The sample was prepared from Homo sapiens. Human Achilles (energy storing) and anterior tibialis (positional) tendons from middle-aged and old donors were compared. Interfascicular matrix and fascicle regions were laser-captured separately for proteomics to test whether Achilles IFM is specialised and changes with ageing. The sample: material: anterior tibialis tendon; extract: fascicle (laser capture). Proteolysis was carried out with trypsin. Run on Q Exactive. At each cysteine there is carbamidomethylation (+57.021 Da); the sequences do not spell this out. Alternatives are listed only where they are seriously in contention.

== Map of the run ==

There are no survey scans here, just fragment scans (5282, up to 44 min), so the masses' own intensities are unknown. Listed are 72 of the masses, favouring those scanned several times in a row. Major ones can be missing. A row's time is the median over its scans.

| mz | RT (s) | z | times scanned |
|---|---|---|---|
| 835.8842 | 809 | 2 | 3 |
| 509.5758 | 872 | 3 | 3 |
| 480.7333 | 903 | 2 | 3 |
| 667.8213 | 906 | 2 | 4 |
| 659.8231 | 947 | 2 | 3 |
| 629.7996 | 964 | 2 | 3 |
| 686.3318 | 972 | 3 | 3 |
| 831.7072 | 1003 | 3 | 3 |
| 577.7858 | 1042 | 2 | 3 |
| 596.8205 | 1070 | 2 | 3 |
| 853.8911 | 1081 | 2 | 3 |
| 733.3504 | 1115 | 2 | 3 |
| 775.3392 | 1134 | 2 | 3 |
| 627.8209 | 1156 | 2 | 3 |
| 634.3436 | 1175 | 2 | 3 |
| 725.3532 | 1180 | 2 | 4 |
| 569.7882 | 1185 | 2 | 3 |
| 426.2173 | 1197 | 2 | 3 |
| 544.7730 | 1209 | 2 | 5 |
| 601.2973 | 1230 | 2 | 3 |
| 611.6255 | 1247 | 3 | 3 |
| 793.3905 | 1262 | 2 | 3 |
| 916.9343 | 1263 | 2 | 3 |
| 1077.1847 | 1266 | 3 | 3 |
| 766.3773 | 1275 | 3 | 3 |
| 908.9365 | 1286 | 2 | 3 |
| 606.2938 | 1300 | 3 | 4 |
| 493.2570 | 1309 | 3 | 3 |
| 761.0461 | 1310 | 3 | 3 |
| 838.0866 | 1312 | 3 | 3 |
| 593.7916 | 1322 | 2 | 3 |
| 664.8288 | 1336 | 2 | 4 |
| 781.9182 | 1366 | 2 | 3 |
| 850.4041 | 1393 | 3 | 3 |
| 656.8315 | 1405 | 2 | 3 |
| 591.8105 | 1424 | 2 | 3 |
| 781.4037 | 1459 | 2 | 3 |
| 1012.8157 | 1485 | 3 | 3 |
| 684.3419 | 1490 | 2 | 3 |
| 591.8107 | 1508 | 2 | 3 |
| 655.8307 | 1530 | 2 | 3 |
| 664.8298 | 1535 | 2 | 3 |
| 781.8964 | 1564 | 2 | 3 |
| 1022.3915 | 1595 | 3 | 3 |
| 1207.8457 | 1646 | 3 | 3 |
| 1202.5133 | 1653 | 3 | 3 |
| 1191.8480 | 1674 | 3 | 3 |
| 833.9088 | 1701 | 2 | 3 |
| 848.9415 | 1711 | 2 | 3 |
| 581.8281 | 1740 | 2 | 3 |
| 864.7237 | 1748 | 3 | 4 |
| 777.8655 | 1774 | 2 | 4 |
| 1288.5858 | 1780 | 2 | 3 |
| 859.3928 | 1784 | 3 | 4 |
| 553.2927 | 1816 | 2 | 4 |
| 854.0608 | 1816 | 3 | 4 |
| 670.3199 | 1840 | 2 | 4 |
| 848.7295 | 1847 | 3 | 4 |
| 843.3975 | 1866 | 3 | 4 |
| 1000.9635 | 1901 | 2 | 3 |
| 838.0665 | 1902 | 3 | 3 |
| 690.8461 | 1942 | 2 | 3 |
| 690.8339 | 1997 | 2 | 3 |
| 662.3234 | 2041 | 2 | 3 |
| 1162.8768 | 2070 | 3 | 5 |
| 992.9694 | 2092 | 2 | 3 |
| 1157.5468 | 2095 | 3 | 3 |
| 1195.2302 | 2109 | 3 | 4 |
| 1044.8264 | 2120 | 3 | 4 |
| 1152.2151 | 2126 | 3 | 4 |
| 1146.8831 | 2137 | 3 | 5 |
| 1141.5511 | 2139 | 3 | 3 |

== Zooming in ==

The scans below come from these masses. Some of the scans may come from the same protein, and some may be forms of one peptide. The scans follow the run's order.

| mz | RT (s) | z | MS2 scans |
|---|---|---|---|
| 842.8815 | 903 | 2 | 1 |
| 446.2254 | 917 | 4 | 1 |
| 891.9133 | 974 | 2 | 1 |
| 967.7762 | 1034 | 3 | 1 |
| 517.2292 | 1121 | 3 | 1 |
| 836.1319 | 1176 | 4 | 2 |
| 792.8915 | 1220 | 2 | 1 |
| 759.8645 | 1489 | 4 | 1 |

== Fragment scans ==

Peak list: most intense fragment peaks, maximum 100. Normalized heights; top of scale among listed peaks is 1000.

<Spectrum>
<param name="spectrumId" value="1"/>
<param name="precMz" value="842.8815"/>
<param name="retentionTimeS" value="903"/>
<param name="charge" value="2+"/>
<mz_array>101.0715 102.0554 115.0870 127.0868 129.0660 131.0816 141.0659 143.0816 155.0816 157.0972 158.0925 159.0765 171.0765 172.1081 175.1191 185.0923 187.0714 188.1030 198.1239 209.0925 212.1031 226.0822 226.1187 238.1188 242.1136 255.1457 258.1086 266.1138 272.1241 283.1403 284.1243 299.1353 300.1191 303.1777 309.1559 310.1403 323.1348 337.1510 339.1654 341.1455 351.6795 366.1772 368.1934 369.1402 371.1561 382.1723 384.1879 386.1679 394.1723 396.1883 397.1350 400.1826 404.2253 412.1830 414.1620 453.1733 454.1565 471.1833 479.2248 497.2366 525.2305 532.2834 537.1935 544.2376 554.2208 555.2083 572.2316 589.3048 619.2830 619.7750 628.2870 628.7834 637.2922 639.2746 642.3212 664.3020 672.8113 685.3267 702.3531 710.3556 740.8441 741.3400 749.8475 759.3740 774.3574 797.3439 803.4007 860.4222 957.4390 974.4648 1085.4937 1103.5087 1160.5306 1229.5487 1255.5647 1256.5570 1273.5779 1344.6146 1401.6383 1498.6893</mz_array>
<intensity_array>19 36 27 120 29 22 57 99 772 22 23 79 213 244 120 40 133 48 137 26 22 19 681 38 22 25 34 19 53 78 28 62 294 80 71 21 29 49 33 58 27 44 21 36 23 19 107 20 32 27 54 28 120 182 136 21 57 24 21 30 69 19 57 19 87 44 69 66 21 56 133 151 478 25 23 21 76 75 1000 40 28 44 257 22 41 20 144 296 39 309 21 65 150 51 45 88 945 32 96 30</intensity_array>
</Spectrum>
Putative IDs:
- GEPGAP[Oxidation]GENGTP[Oxidation]GQTGAR [0.90]
From: Collagen alpha-2(I) chain (COL1A2, P08123)
Ion assignments:
101.0715 Q immonium
102.0554 E immonium
127.0868 int(PG-CO)
129.0660 int(GA)
143.0816 int(P[Oxidation]G-CO)
155.0816 int(PG)
157.0972 int(AP[Oxidation]-CO)
158.0925 y1-NH3
159.0765 a2
171.0765 int(P[Oxidation]G)
175.1191 y1
185.0923 int(AP[Oxidation])
187.0714 b2
226.1187 int(PGA)
242.1136 int(GAP[Oxidation])
266.1138 b3-H2O
272.1241 int(GTP[Oxidation])
284.1243 b3
299.1353 int(P[Oxidation]GQ)
300.1191 int(P[Oxidation]GE)
303.1777 y3
323.1348 b4-H2O
339.1654 int(PGAP[Oxidation])
341.1455 b4
371.1561 int(AP[Oxidation]GE)
384.1879 a5
386.1679 int(NGTP[Oxidation])
394.1723 b5-H2O
396.1883 int(PGAP[Oxidation]G)
400.1826 int(TP[Oxidation]GQ)
404.2253 y4
412.1830 b5
414.1620 int(P[Oxidation]GEN)
471.1833 int(P[Oxidation]GENG)
479.2248 y10-NH3^2
497.2366 a6
525.2305 b6
532.2834 y5
572.2316 int(P[Oxidation]GENGT)
589.3048 y6
628.2870 y13-H2O^2
628.7834 y13-NH3^2
637.2922 y13^2
664.3020 y14-NH3^2
672.8113 y14^2
685.3267 y7-NH3
702.3531 y7
740.8441 y16-H2O^2
741.3400 y16-NH3^2
749.8475 y16^2
803.4007 y8
860.4222 y9
957.4390 y10-NH3
974.4648 y10
1085.4937 y11-H2O
1103.5087 y11
1160.5306 y12
1255.5647 y13-H2O
1256.5570 y13-NH3
1273.5779 y13
1344.6146 y14
1401.6383 y15
1498.6893 y16

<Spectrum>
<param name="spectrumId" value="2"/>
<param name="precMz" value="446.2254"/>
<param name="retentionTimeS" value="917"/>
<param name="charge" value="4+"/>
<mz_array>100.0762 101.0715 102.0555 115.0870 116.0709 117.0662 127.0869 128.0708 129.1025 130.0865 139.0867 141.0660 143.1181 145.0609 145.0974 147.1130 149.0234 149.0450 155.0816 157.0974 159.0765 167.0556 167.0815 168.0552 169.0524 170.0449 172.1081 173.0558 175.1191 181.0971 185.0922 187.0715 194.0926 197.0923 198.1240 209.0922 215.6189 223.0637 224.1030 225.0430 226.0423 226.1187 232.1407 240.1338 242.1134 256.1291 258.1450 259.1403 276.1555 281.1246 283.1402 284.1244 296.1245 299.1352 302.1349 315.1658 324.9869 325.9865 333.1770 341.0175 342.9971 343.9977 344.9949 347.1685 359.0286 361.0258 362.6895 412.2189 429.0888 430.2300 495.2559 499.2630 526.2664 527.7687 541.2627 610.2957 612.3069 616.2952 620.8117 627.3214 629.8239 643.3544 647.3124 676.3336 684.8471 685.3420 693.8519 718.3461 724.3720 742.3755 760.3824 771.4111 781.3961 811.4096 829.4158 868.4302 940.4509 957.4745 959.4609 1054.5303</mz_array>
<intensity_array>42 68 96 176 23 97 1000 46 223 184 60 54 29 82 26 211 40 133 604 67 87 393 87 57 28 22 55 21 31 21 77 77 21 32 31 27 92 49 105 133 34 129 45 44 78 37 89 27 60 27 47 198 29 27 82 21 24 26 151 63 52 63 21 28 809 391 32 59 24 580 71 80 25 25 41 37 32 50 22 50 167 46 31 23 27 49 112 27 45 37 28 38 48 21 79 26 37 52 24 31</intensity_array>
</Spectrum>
Putative IDs: none found

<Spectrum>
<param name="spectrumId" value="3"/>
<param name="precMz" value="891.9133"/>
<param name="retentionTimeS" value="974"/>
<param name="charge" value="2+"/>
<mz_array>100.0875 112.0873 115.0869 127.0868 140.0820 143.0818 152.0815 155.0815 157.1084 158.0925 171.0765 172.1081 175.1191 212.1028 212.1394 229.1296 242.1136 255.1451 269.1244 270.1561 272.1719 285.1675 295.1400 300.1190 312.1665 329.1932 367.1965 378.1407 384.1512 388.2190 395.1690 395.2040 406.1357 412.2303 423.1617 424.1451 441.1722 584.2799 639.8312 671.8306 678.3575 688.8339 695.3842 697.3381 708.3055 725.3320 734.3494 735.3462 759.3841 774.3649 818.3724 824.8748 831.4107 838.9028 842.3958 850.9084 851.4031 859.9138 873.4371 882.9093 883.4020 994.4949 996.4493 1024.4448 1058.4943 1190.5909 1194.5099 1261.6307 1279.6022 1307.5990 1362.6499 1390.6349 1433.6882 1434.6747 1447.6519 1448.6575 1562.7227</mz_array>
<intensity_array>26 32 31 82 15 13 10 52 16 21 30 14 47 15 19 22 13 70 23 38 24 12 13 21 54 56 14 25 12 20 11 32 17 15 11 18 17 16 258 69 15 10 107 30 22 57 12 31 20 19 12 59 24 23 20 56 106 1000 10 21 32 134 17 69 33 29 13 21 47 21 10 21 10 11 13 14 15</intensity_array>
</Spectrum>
Putative IDs:
- GPNGDAGRP[Oxidation]GEP[Oxidation]GLM[Oxidation]GPR [0.70]
From: Collagen alpha-2(I) chain (COL1A2, P08123), if the peptide is right
Ion assignments:
112.0873 R-NH3 immonium
127.0868 a2
155.0815 b2
157.1084 y1-H2O
158.0925 y1-NH3
175.1191 y1
255.1451 y2-NH3
269.1244 b3
272.1719 y2
285.1675 int(AGR)
300.1190 int(P[Oxidation]GE)
312.1665 y3-NH3
329.1932 y3
384.1512 int(PNGD)
412.2303 y4-CH4SO
423.1617 b5-H2O
424.1451 b5-NH3
441.1722 b5
639.8312 y13-CH4SO^2
671.8306 y13^2
695.3842 y7-CH4SO
697.3381 a8
708.3055 b8-NH3
725.3320 b8
759.3841 y7
859.9138 parent-CH4SO^2
882.9093 parent-H2O^2
883.4020 parent-NH3^2
994.4949 y10-CH4SO
996.4493 a11
1024.4448 b11
1058.4943 y10
1194.5099 b13
1279.6022 a14
1307.5990 b14
1390.6349 b15-CH4SO
1447.6519 b16-CH4SO
1448.6575 b16-CH4SO+i

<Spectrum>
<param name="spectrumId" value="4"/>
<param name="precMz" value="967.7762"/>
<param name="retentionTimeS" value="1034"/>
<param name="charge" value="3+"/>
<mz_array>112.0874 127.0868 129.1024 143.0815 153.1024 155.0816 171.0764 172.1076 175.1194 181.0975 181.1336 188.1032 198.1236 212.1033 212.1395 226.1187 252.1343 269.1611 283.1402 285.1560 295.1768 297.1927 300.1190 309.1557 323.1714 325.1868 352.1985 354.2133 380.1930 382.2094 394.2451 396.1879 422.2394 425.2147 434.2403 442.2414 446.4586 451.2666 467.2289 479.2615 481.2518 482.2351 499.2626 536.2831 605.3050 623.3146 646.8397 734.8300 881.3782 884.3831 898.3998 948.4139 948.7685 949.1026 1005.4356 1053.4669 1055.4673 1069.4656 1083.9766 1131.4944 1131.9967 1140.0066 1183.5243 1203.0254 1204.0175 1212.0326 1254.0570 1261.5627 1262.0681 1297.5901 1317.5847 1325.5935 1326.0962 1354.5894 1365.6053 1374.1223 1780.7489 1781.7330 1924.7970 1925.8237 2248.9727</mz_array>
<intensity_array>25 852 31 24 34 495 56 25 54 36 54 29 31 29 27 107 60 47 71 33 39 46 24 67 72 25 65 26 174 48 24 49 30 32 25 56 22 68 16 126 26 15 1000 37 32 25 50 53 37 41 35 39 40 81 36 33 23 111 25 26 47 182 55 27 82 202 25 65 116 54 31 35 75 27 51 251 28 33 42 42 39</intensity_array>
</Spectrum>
Putative IDs:
- GPPGAVGSP[Oxidation]GVNGAP[Oxidation]GEAGRDGNP[Oxidation]GNDGPP[Oxidation]GR [0.70]
From: Collagen alpha-2(I) chain (COL1A2, P08123), if the peptide is right
Ion assignments:
112.0874 R-NH3 immonium
127.0868 a2
143.0815 int(P[Oxidation]G-CO)
155.0816 b2
171.0764 int(P[Oxidation]G)
175.1194 y1
226.1187 int(PGA)
252.1343 b3
285.1560 int(GAVG)
300.1190 int(P[Oxidation]GE)
309.1557 b4
323.1714 int(PPGA)
325.1868 int(PGAV)
352.1985 a5
380.1930 b5
382.2094 int(PGAVG)
422.2394 int(PPGAV)
425.2147 y4-NH3
442.2414 y4
451.2666 a6
479.2615 b6
482.2351 y5-NH3
499.2626 y5
536.2831 b7
605.3050 b8-H2O
623.3146 b8
734.8300 y15^2
881.3782 y9-NH3
884.3831 y18^2
898.3998 y9
948.4139 y20^2
948.7685 y31^3
949.1026 y31^3+i
1005.4356 y21^2
1069.4656 y11
1131.4944 y24-NH3^2
1131.9967 y24-NH3^2+i
1140.0066 y24^2
1183.5243 y25^2
1203.0254 y26-H2O^2
1212.0326 y26^2
1261.5627 y27^2
1262.0681 y27^2+i
1325.5935 y29^2
1326.0962 y29^2+i
1365.6053 y30-NH3^2
1374.1223 y30^2

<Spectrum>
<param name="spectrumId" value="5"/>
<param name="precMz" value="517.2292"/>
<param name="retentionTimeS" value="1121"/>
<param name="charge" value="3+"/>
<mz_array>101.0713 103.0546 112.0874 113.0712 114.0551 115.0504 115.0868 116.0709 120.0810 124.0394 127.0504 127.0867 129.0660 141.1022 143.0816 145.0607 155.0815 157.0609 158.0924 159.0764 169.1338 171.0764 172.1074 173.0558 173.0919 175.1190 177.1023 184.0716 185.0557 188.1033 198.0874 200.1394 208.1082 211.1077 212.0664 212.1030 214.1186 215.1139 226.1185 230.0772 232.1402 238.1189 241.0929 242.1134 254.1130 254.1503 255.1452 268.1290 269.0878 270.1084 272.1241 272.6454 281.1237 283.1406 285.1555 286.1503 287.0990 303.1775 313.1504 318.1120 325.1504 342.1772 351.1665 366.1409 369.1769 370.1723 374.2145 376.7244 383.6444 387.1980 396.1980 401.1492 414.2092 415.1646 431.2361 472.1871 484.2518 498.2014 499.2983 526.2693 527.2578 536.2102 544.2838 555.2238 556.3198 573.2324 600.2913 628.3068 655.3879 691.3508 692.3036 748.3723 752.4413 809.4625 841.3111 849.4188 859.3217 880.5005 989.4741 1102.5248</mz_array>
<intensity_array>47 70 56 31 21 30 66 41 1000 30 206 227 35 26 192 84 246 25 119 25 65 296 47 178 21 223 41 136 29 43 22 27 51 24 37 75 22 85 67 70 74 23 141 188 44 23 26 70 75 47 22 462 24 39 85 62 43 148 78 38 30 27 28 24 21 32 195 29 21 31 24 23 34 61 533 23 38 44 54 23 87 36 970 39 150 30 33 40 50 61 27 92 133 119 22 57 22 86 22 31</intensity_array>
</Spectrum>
Putative IDs:
- GDGGPP[Oxidation]GM[Oxidation]TGFP[Oxidation]GAAGR [0.70]
From: Collagen alpha-2(I) chain (COL1A2, P08123), if the peptide is right
Ion assignments:
101.0713 int(GA-CO)
112.0874 R-NH3 immonium
115.0504 int(GG)
115.0868 int(AA-CO)
120.0810 F immonium
127.0867 int(GP-CO)
129.0660 int(GA)
143.0816 int(AA)
145.0607 a2
155.0815 int(GP)
158.0924 y1-NH3
159.0764 int(TG)
171.0764 int(P[Oxidation]G)
173.0558 b2
175.1190 y1
211.1077 int(PP[Oxidation])
212.0664 b3-H2O
212.1030 int(GGP)
215.1139 y2-NH3
230.0772 b3
232.1402 y2
242.1134 int(P[Oxidation]GA)
268.1290 int(GPP[Oxidation])
269.0878 b4-H2O
272.6454 y6^2
286.1503 y3-NH3
287.0990 b4
303.1775 y3
313.1504 int(P[Oxidation]GAA)
318.1120 int(P[Oxidation]GM[Oxidation])
325.1504 int(GGPP[Oxidation])
366.1409 b5-H2O
370.1723 int(P[Oxidation]GAAG)
374.2145 y4
414.2092 y5-NH3
415.1646 int(PP[Oxidation]GM[Oxidation])
431.2361 y5
527.2578 y6-NH3
536.2102 b7-H2O
544.2838 y6
573.2324 int(PP[Oxidation]GM[Oxidation]TG)
691.3508 y7
748.3723 y8
841.3111 b10-H2O
849.4188 y9
859.3217 b10
989.4741 y11-CH4SO
1102.5248 y12-CH4SO

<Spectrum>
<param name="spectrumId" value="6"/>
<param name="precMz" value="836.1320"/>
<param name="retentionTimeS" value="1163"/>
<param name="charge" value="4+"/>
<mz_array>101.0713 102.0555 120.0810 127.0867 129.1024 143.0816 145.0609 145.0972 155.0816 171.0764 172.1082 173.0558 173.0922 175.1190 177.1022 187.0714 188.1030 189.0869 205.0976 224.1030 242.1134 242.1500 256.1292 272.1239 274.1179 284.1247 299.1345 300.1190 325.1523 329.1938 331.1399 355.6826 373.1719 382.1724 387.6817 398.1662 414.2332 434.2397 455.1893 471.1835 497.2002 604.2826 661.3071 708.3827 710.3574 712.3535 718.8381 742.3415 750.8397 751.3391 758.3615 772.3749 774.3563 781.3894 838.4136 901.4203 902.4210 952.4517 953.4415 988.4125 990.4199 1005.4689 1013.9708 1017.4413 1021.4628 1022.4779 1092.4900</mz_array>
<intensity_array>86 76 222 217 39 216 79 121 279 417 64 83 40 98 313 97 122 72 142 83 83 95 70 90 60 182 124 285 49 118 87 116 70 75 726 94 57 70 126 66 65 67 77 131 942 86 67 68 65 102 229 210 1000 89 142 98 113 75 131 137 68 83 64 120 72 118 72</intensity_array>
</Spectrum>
Putative IDs:
- GFSGLDGAKGDAGPAGPKGEP[Oxidation]GSP[Oxidation]GENGAP[Oxidation]GQM[Oxidation]GPR [0.30]
From: Collagen alpha-1(I) chain (COL1A1, P02452), if the peptide is right
Ion assignments:
101.0713 Q immonium
102.0555 E immonium
120.0810 F immonium
175.1190 y1
177.1022 a2
205.0976 b2
242.1134 int(GAP[Oxidation])
274.1179 b3-H2O
299.1345 int(P[Oxidation]GQ)
300.1190 int(GEP[Oxidation])
329.1938 y3
331.1399 b4-H2O
355.6826 y7-CH4SO^2
373.1719 int(SGLD)
387.6817 y7^2
471.1835 int(P[Oxidation]GENG)
604.2826 y5
661.3071 y6
710.3574 y7-CH4SO
774.3563 y7
838.4136 y9-CH4SO
902.4210 y9
1005.4689 b11
1013.9708 b23^2

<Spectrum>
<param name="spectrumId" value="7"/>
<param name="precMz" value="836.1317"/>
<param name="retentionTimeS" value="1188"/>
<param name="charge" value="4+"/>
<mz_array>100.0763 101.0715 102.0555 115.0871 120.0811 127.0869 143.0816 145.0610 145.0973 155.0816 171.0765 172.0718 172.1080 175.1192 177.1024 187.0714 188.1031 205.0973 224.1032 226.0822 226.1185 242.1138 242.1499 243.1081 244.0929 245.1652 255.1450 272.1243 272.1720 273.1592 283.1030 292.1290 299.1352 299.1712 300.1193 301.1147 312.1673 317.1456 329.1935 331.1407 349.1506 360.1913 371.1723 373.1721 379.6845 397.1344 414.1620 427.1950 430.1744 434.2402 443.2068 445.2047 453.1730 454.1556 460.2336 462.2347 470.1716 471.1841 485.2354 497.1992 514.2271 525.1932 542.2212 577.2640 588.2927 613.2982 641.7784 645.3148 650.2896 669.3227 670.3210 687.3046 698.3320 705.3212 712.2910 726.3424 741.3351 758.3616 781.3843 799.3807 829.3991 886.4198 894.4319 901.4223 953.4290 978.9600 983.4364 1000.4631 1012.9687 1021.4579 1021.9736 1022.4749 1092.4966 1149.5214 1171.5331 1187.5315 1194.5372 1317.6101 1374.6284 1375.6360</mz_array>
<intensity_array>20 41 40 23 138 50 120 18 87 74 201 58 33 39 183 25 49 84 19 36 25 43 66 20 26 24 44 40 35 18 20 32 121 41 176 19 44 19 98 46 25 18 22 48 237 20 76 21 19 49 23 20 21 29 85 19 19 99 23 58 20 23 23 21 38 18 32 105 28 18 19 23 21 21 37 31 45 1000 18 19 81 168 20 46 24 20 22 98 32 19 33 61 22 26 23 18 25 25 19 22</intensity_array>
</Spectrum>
Putative IDs: no reliable match

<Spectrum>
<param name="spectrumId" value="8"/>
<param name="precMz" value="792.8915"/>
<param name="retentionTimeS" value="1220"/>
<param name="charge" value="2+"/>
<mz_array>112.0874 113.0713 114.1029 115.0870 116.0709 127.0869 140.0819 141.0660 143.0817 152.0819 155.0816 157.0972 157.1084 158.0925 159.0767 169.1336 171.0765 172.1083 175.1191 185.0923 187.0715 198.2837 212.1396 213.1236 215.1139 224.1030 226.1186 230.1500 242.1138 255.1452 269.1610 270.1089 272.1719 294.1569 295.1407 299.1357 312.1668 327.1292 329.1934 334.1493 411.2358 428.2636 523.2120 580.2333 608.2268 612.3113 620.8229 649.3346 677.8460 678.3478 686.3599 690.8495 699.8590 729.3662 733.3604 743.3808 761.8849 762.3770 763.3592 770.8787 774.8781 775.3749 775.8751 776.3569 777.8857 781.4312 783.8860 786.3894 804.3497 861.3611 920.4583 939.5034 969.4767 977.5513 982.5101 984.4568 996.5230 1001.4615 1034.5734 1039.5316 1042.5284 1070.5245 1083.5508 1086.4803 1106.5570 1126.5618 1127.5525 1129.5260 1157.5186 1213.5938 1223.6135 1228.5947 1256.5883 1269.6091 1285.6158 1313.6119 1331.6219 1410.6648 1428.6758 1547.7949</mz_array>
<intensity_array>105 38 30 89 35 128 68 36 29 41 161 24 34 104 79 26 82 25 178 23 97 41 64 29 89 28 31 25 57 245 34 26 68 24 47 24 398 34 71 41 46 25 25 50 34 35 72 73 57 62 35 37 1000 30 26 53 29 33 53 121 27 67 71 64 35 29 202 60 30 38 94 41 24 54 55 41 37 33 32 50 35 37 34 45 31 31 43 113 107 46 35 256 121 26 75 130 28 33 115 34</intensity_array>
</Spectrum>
Putative IDs: none found

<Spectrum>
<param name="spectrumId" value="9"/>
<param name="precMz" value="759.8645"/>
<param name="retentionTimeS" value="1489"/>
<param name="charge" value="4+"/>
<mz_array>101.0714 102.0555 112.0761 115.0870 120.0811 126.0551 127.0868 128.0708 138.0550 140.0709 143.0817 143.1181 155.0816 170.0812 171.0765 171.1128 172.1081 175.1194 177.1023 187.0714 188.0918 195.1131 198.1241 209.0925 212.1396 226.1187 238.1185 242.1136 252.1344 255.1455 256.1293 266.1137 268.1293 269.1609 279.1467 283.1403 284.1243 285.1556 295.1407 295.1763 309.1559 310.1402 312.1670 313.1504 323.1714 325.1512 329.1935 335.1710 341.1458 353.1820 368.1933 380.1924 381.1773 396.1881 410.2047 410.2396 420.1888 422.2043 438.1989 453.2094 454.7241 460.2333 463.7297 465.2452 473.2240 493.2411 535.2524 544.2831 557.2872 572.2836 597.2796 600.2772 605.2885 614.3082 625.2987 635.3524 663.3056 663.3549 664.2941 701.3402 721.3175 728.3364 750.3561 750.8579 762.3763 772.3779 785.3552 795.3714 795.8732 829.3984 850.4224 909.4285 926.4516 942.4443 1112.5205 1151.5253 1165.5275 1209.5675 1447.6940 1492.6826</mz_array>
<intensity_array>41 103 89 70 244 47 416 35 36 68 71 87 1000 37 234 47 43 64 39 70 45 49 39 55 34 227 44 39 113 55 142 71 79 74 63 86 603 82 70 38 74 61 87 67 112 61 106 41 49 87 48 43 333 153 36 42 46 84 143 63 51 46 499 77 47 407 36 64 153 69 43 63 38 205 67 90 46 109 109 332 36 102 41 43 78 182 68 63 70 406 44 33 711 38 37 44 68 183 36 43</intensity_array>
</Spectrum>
Putative IDs:
- GLP[Oxidation]GPPGAP[Oxidation]GPQGFQGPPGEPGEPGASGPMGPR [0.25]
From: Collagen alpha-1(I) chain (COL1A1, P02452), if the peptide is right
Ion assignments:
101.0714 Q immonium
102.0555 E immonium
120.0811 F immonium
143.1181 a2
171.1128 b2
175.1194 y1
226.1187 int(PGA)
242.1136 int(GAP[Oxidation])
252.1344 int(GPP)
255.1455 y2-NH3
266.1137 int(PGE-H2O)
268.1293 int(P[Oxidation]GP)
279.1467 y5^2
283.1403 int(GPQ)
284.1243 int(PGE)
309.1559 int(GPPG)
312.1670 y3-NH3
313.1504 int(PGAS)
323.1714 b4-H2O
329.1935 y3
341.1458 int(GEPG)
380.1924 int(QGPP)
381.1773 int(PPGE)
396.1881 int(P[Oxidation]GPQ)
422.2043 int(P[Oxidation]GPPG)
438.1989 int(PGEPG)
453.2094 int(P[Oxidation]GPQG)
454.7241 y10-H2O^2
460.2333 y4
463.7297 y10^2
493.2411 int(P[Oxidation]GPPGA)
535.2524 int(PPGEPG)
557.2872 y5
597.2796 y6-NH3
600.2772 int(P[Oxidation]GPQGF)
605.2885 y13^2
614.3082 y6
701.3402 y7
772.3779 y8
795.3714 y17^2
795.8732 y17^2+i
829.3984 y9
909.4285 y10-NH3
926.4516 y10
1112.5205 y12
1209.5675 y13
1447.6940 b16
1492.6826 y16

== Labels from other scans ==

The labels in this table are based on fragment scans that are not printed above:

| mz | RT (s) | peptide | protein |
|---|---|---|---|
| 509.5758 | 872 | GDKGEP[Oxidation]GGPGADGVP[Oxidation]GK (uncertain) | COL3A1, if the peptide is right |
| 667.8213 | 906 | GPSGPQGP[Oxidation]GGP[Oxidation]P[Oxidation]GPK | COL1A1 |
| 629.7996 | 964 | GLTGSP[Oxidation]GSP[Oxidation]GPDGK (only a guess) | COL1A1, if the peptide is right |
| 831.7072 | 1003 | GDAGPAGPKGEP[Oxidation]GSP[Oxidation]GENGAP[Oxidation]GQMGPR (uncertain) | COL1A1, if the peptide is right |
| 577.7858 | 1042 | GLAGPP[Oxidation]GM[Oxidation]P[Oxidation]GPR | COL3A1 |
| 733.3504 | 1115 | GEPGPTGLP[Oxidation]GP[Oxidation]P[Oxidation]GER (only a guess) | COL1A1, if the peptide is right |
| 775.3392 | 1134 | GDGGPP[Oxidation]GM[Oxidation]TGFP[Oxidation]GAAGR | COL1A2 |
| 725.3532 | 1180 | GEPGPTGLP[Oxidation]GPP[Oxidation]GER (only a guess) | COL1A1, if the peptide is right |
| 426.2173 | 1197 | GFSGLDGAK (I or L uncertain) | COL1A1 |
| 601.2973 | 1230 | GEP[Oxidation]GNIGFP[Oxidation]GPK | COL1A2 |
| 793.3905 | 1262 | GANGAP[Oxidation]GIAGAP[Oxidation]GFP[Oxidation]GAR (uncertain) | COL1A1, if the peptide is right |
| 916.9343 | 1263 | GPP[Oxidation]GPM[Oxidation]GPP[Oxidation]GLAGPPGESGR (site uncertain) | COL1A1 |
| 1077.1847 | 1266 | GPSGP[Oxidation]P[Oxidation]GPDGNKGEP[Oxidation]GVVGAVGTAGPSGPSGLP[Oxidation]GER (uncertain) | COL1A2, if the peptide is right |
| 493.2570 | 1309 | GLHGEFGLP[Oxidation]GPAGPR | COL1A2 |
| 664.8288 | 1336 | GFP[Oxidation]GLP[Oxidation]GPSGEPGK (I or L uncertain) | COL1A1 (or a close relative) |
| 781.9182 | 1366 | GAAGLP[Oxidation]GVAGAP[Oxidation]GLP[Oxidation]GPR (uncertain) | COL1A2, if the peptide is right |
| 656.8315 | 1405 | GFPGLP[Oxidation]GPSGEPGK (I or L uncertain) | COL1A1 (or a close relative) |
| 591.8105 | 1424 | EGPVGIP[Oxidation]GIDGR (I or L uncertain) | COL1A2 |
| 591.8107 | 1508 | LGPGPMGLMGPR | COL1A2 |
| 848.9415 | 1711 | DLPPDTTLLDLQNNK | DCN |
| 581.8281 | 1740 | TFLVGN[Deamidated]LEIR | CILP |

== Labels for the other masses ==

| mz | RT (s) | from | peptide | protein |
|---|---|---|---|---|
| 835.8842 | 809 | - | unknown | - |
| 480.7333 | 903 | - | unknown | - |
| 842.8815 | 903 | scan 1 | GEPGAP[Oxidation]GENGTP[Oxidation]GQTGAR | COL1A2 |
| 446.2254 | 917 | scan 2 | unknown | - |
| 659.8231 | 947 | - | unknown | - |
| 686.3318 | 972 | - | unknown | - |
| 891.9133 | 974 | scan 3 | GPNGDAGRP[Oxidation]GEP[Oxidation]GLM[Oxidation]GPR (uncertain) | COL1A2, if the peptide is right |
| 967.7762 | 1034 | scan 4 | GPPGAVGSP[Oxidation]GVNGAP[Oxidation]GEAGRDGNP[Oxidation]GNDGPP[Oxidation]GR (uncertain) | COL1A2, if the peptide is right |
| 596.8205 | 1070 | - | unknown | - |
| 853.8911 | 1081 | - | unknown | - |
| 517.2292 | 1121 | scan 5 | GDGGPP[Oxidation]GM[Oxidation]TGFP[Oxidation]GAAGR (uncertain) | COL1A2, if the peptide is right |
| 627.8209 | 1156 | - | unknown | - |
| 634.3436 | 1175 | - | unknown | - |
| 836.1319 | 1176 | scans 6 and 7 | GFSGLDGAKGDAGPAGPKGEP[Oxidation]GSP[Oxidation]GENGAP[Oxidation]GQM[Oxidation]GPR (only a guess) | COL1A1, if the peptide is right |
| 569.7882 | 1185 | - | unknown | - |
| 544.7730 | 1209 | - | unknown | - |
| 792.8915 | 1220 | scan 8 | unknown | - |
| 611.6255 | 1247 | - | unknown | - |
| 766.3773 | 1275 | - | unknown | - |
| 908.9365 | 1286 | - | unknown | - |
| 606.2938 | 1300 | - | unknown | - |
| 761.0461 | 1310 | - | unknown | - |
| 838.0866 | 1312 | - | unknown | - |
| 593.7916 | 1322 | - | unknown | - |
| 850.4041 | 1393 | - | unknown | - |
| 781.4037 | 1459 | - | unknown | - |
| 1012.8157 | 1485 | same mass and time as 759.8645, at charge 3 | GLP[Oxidation]GPPGAP[Oxidation]GPQGFQGPPGEPGEPGASGPMGPR (only a guess) | COL1A1, if the peptide is right |
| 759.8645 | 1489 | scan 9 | GLP[Oxidation]GPPGAP[Oxidation]GPQGFQGPPGEPGEPGASGPMGPR (only a guess) | COL1A1, if the peptide is right |
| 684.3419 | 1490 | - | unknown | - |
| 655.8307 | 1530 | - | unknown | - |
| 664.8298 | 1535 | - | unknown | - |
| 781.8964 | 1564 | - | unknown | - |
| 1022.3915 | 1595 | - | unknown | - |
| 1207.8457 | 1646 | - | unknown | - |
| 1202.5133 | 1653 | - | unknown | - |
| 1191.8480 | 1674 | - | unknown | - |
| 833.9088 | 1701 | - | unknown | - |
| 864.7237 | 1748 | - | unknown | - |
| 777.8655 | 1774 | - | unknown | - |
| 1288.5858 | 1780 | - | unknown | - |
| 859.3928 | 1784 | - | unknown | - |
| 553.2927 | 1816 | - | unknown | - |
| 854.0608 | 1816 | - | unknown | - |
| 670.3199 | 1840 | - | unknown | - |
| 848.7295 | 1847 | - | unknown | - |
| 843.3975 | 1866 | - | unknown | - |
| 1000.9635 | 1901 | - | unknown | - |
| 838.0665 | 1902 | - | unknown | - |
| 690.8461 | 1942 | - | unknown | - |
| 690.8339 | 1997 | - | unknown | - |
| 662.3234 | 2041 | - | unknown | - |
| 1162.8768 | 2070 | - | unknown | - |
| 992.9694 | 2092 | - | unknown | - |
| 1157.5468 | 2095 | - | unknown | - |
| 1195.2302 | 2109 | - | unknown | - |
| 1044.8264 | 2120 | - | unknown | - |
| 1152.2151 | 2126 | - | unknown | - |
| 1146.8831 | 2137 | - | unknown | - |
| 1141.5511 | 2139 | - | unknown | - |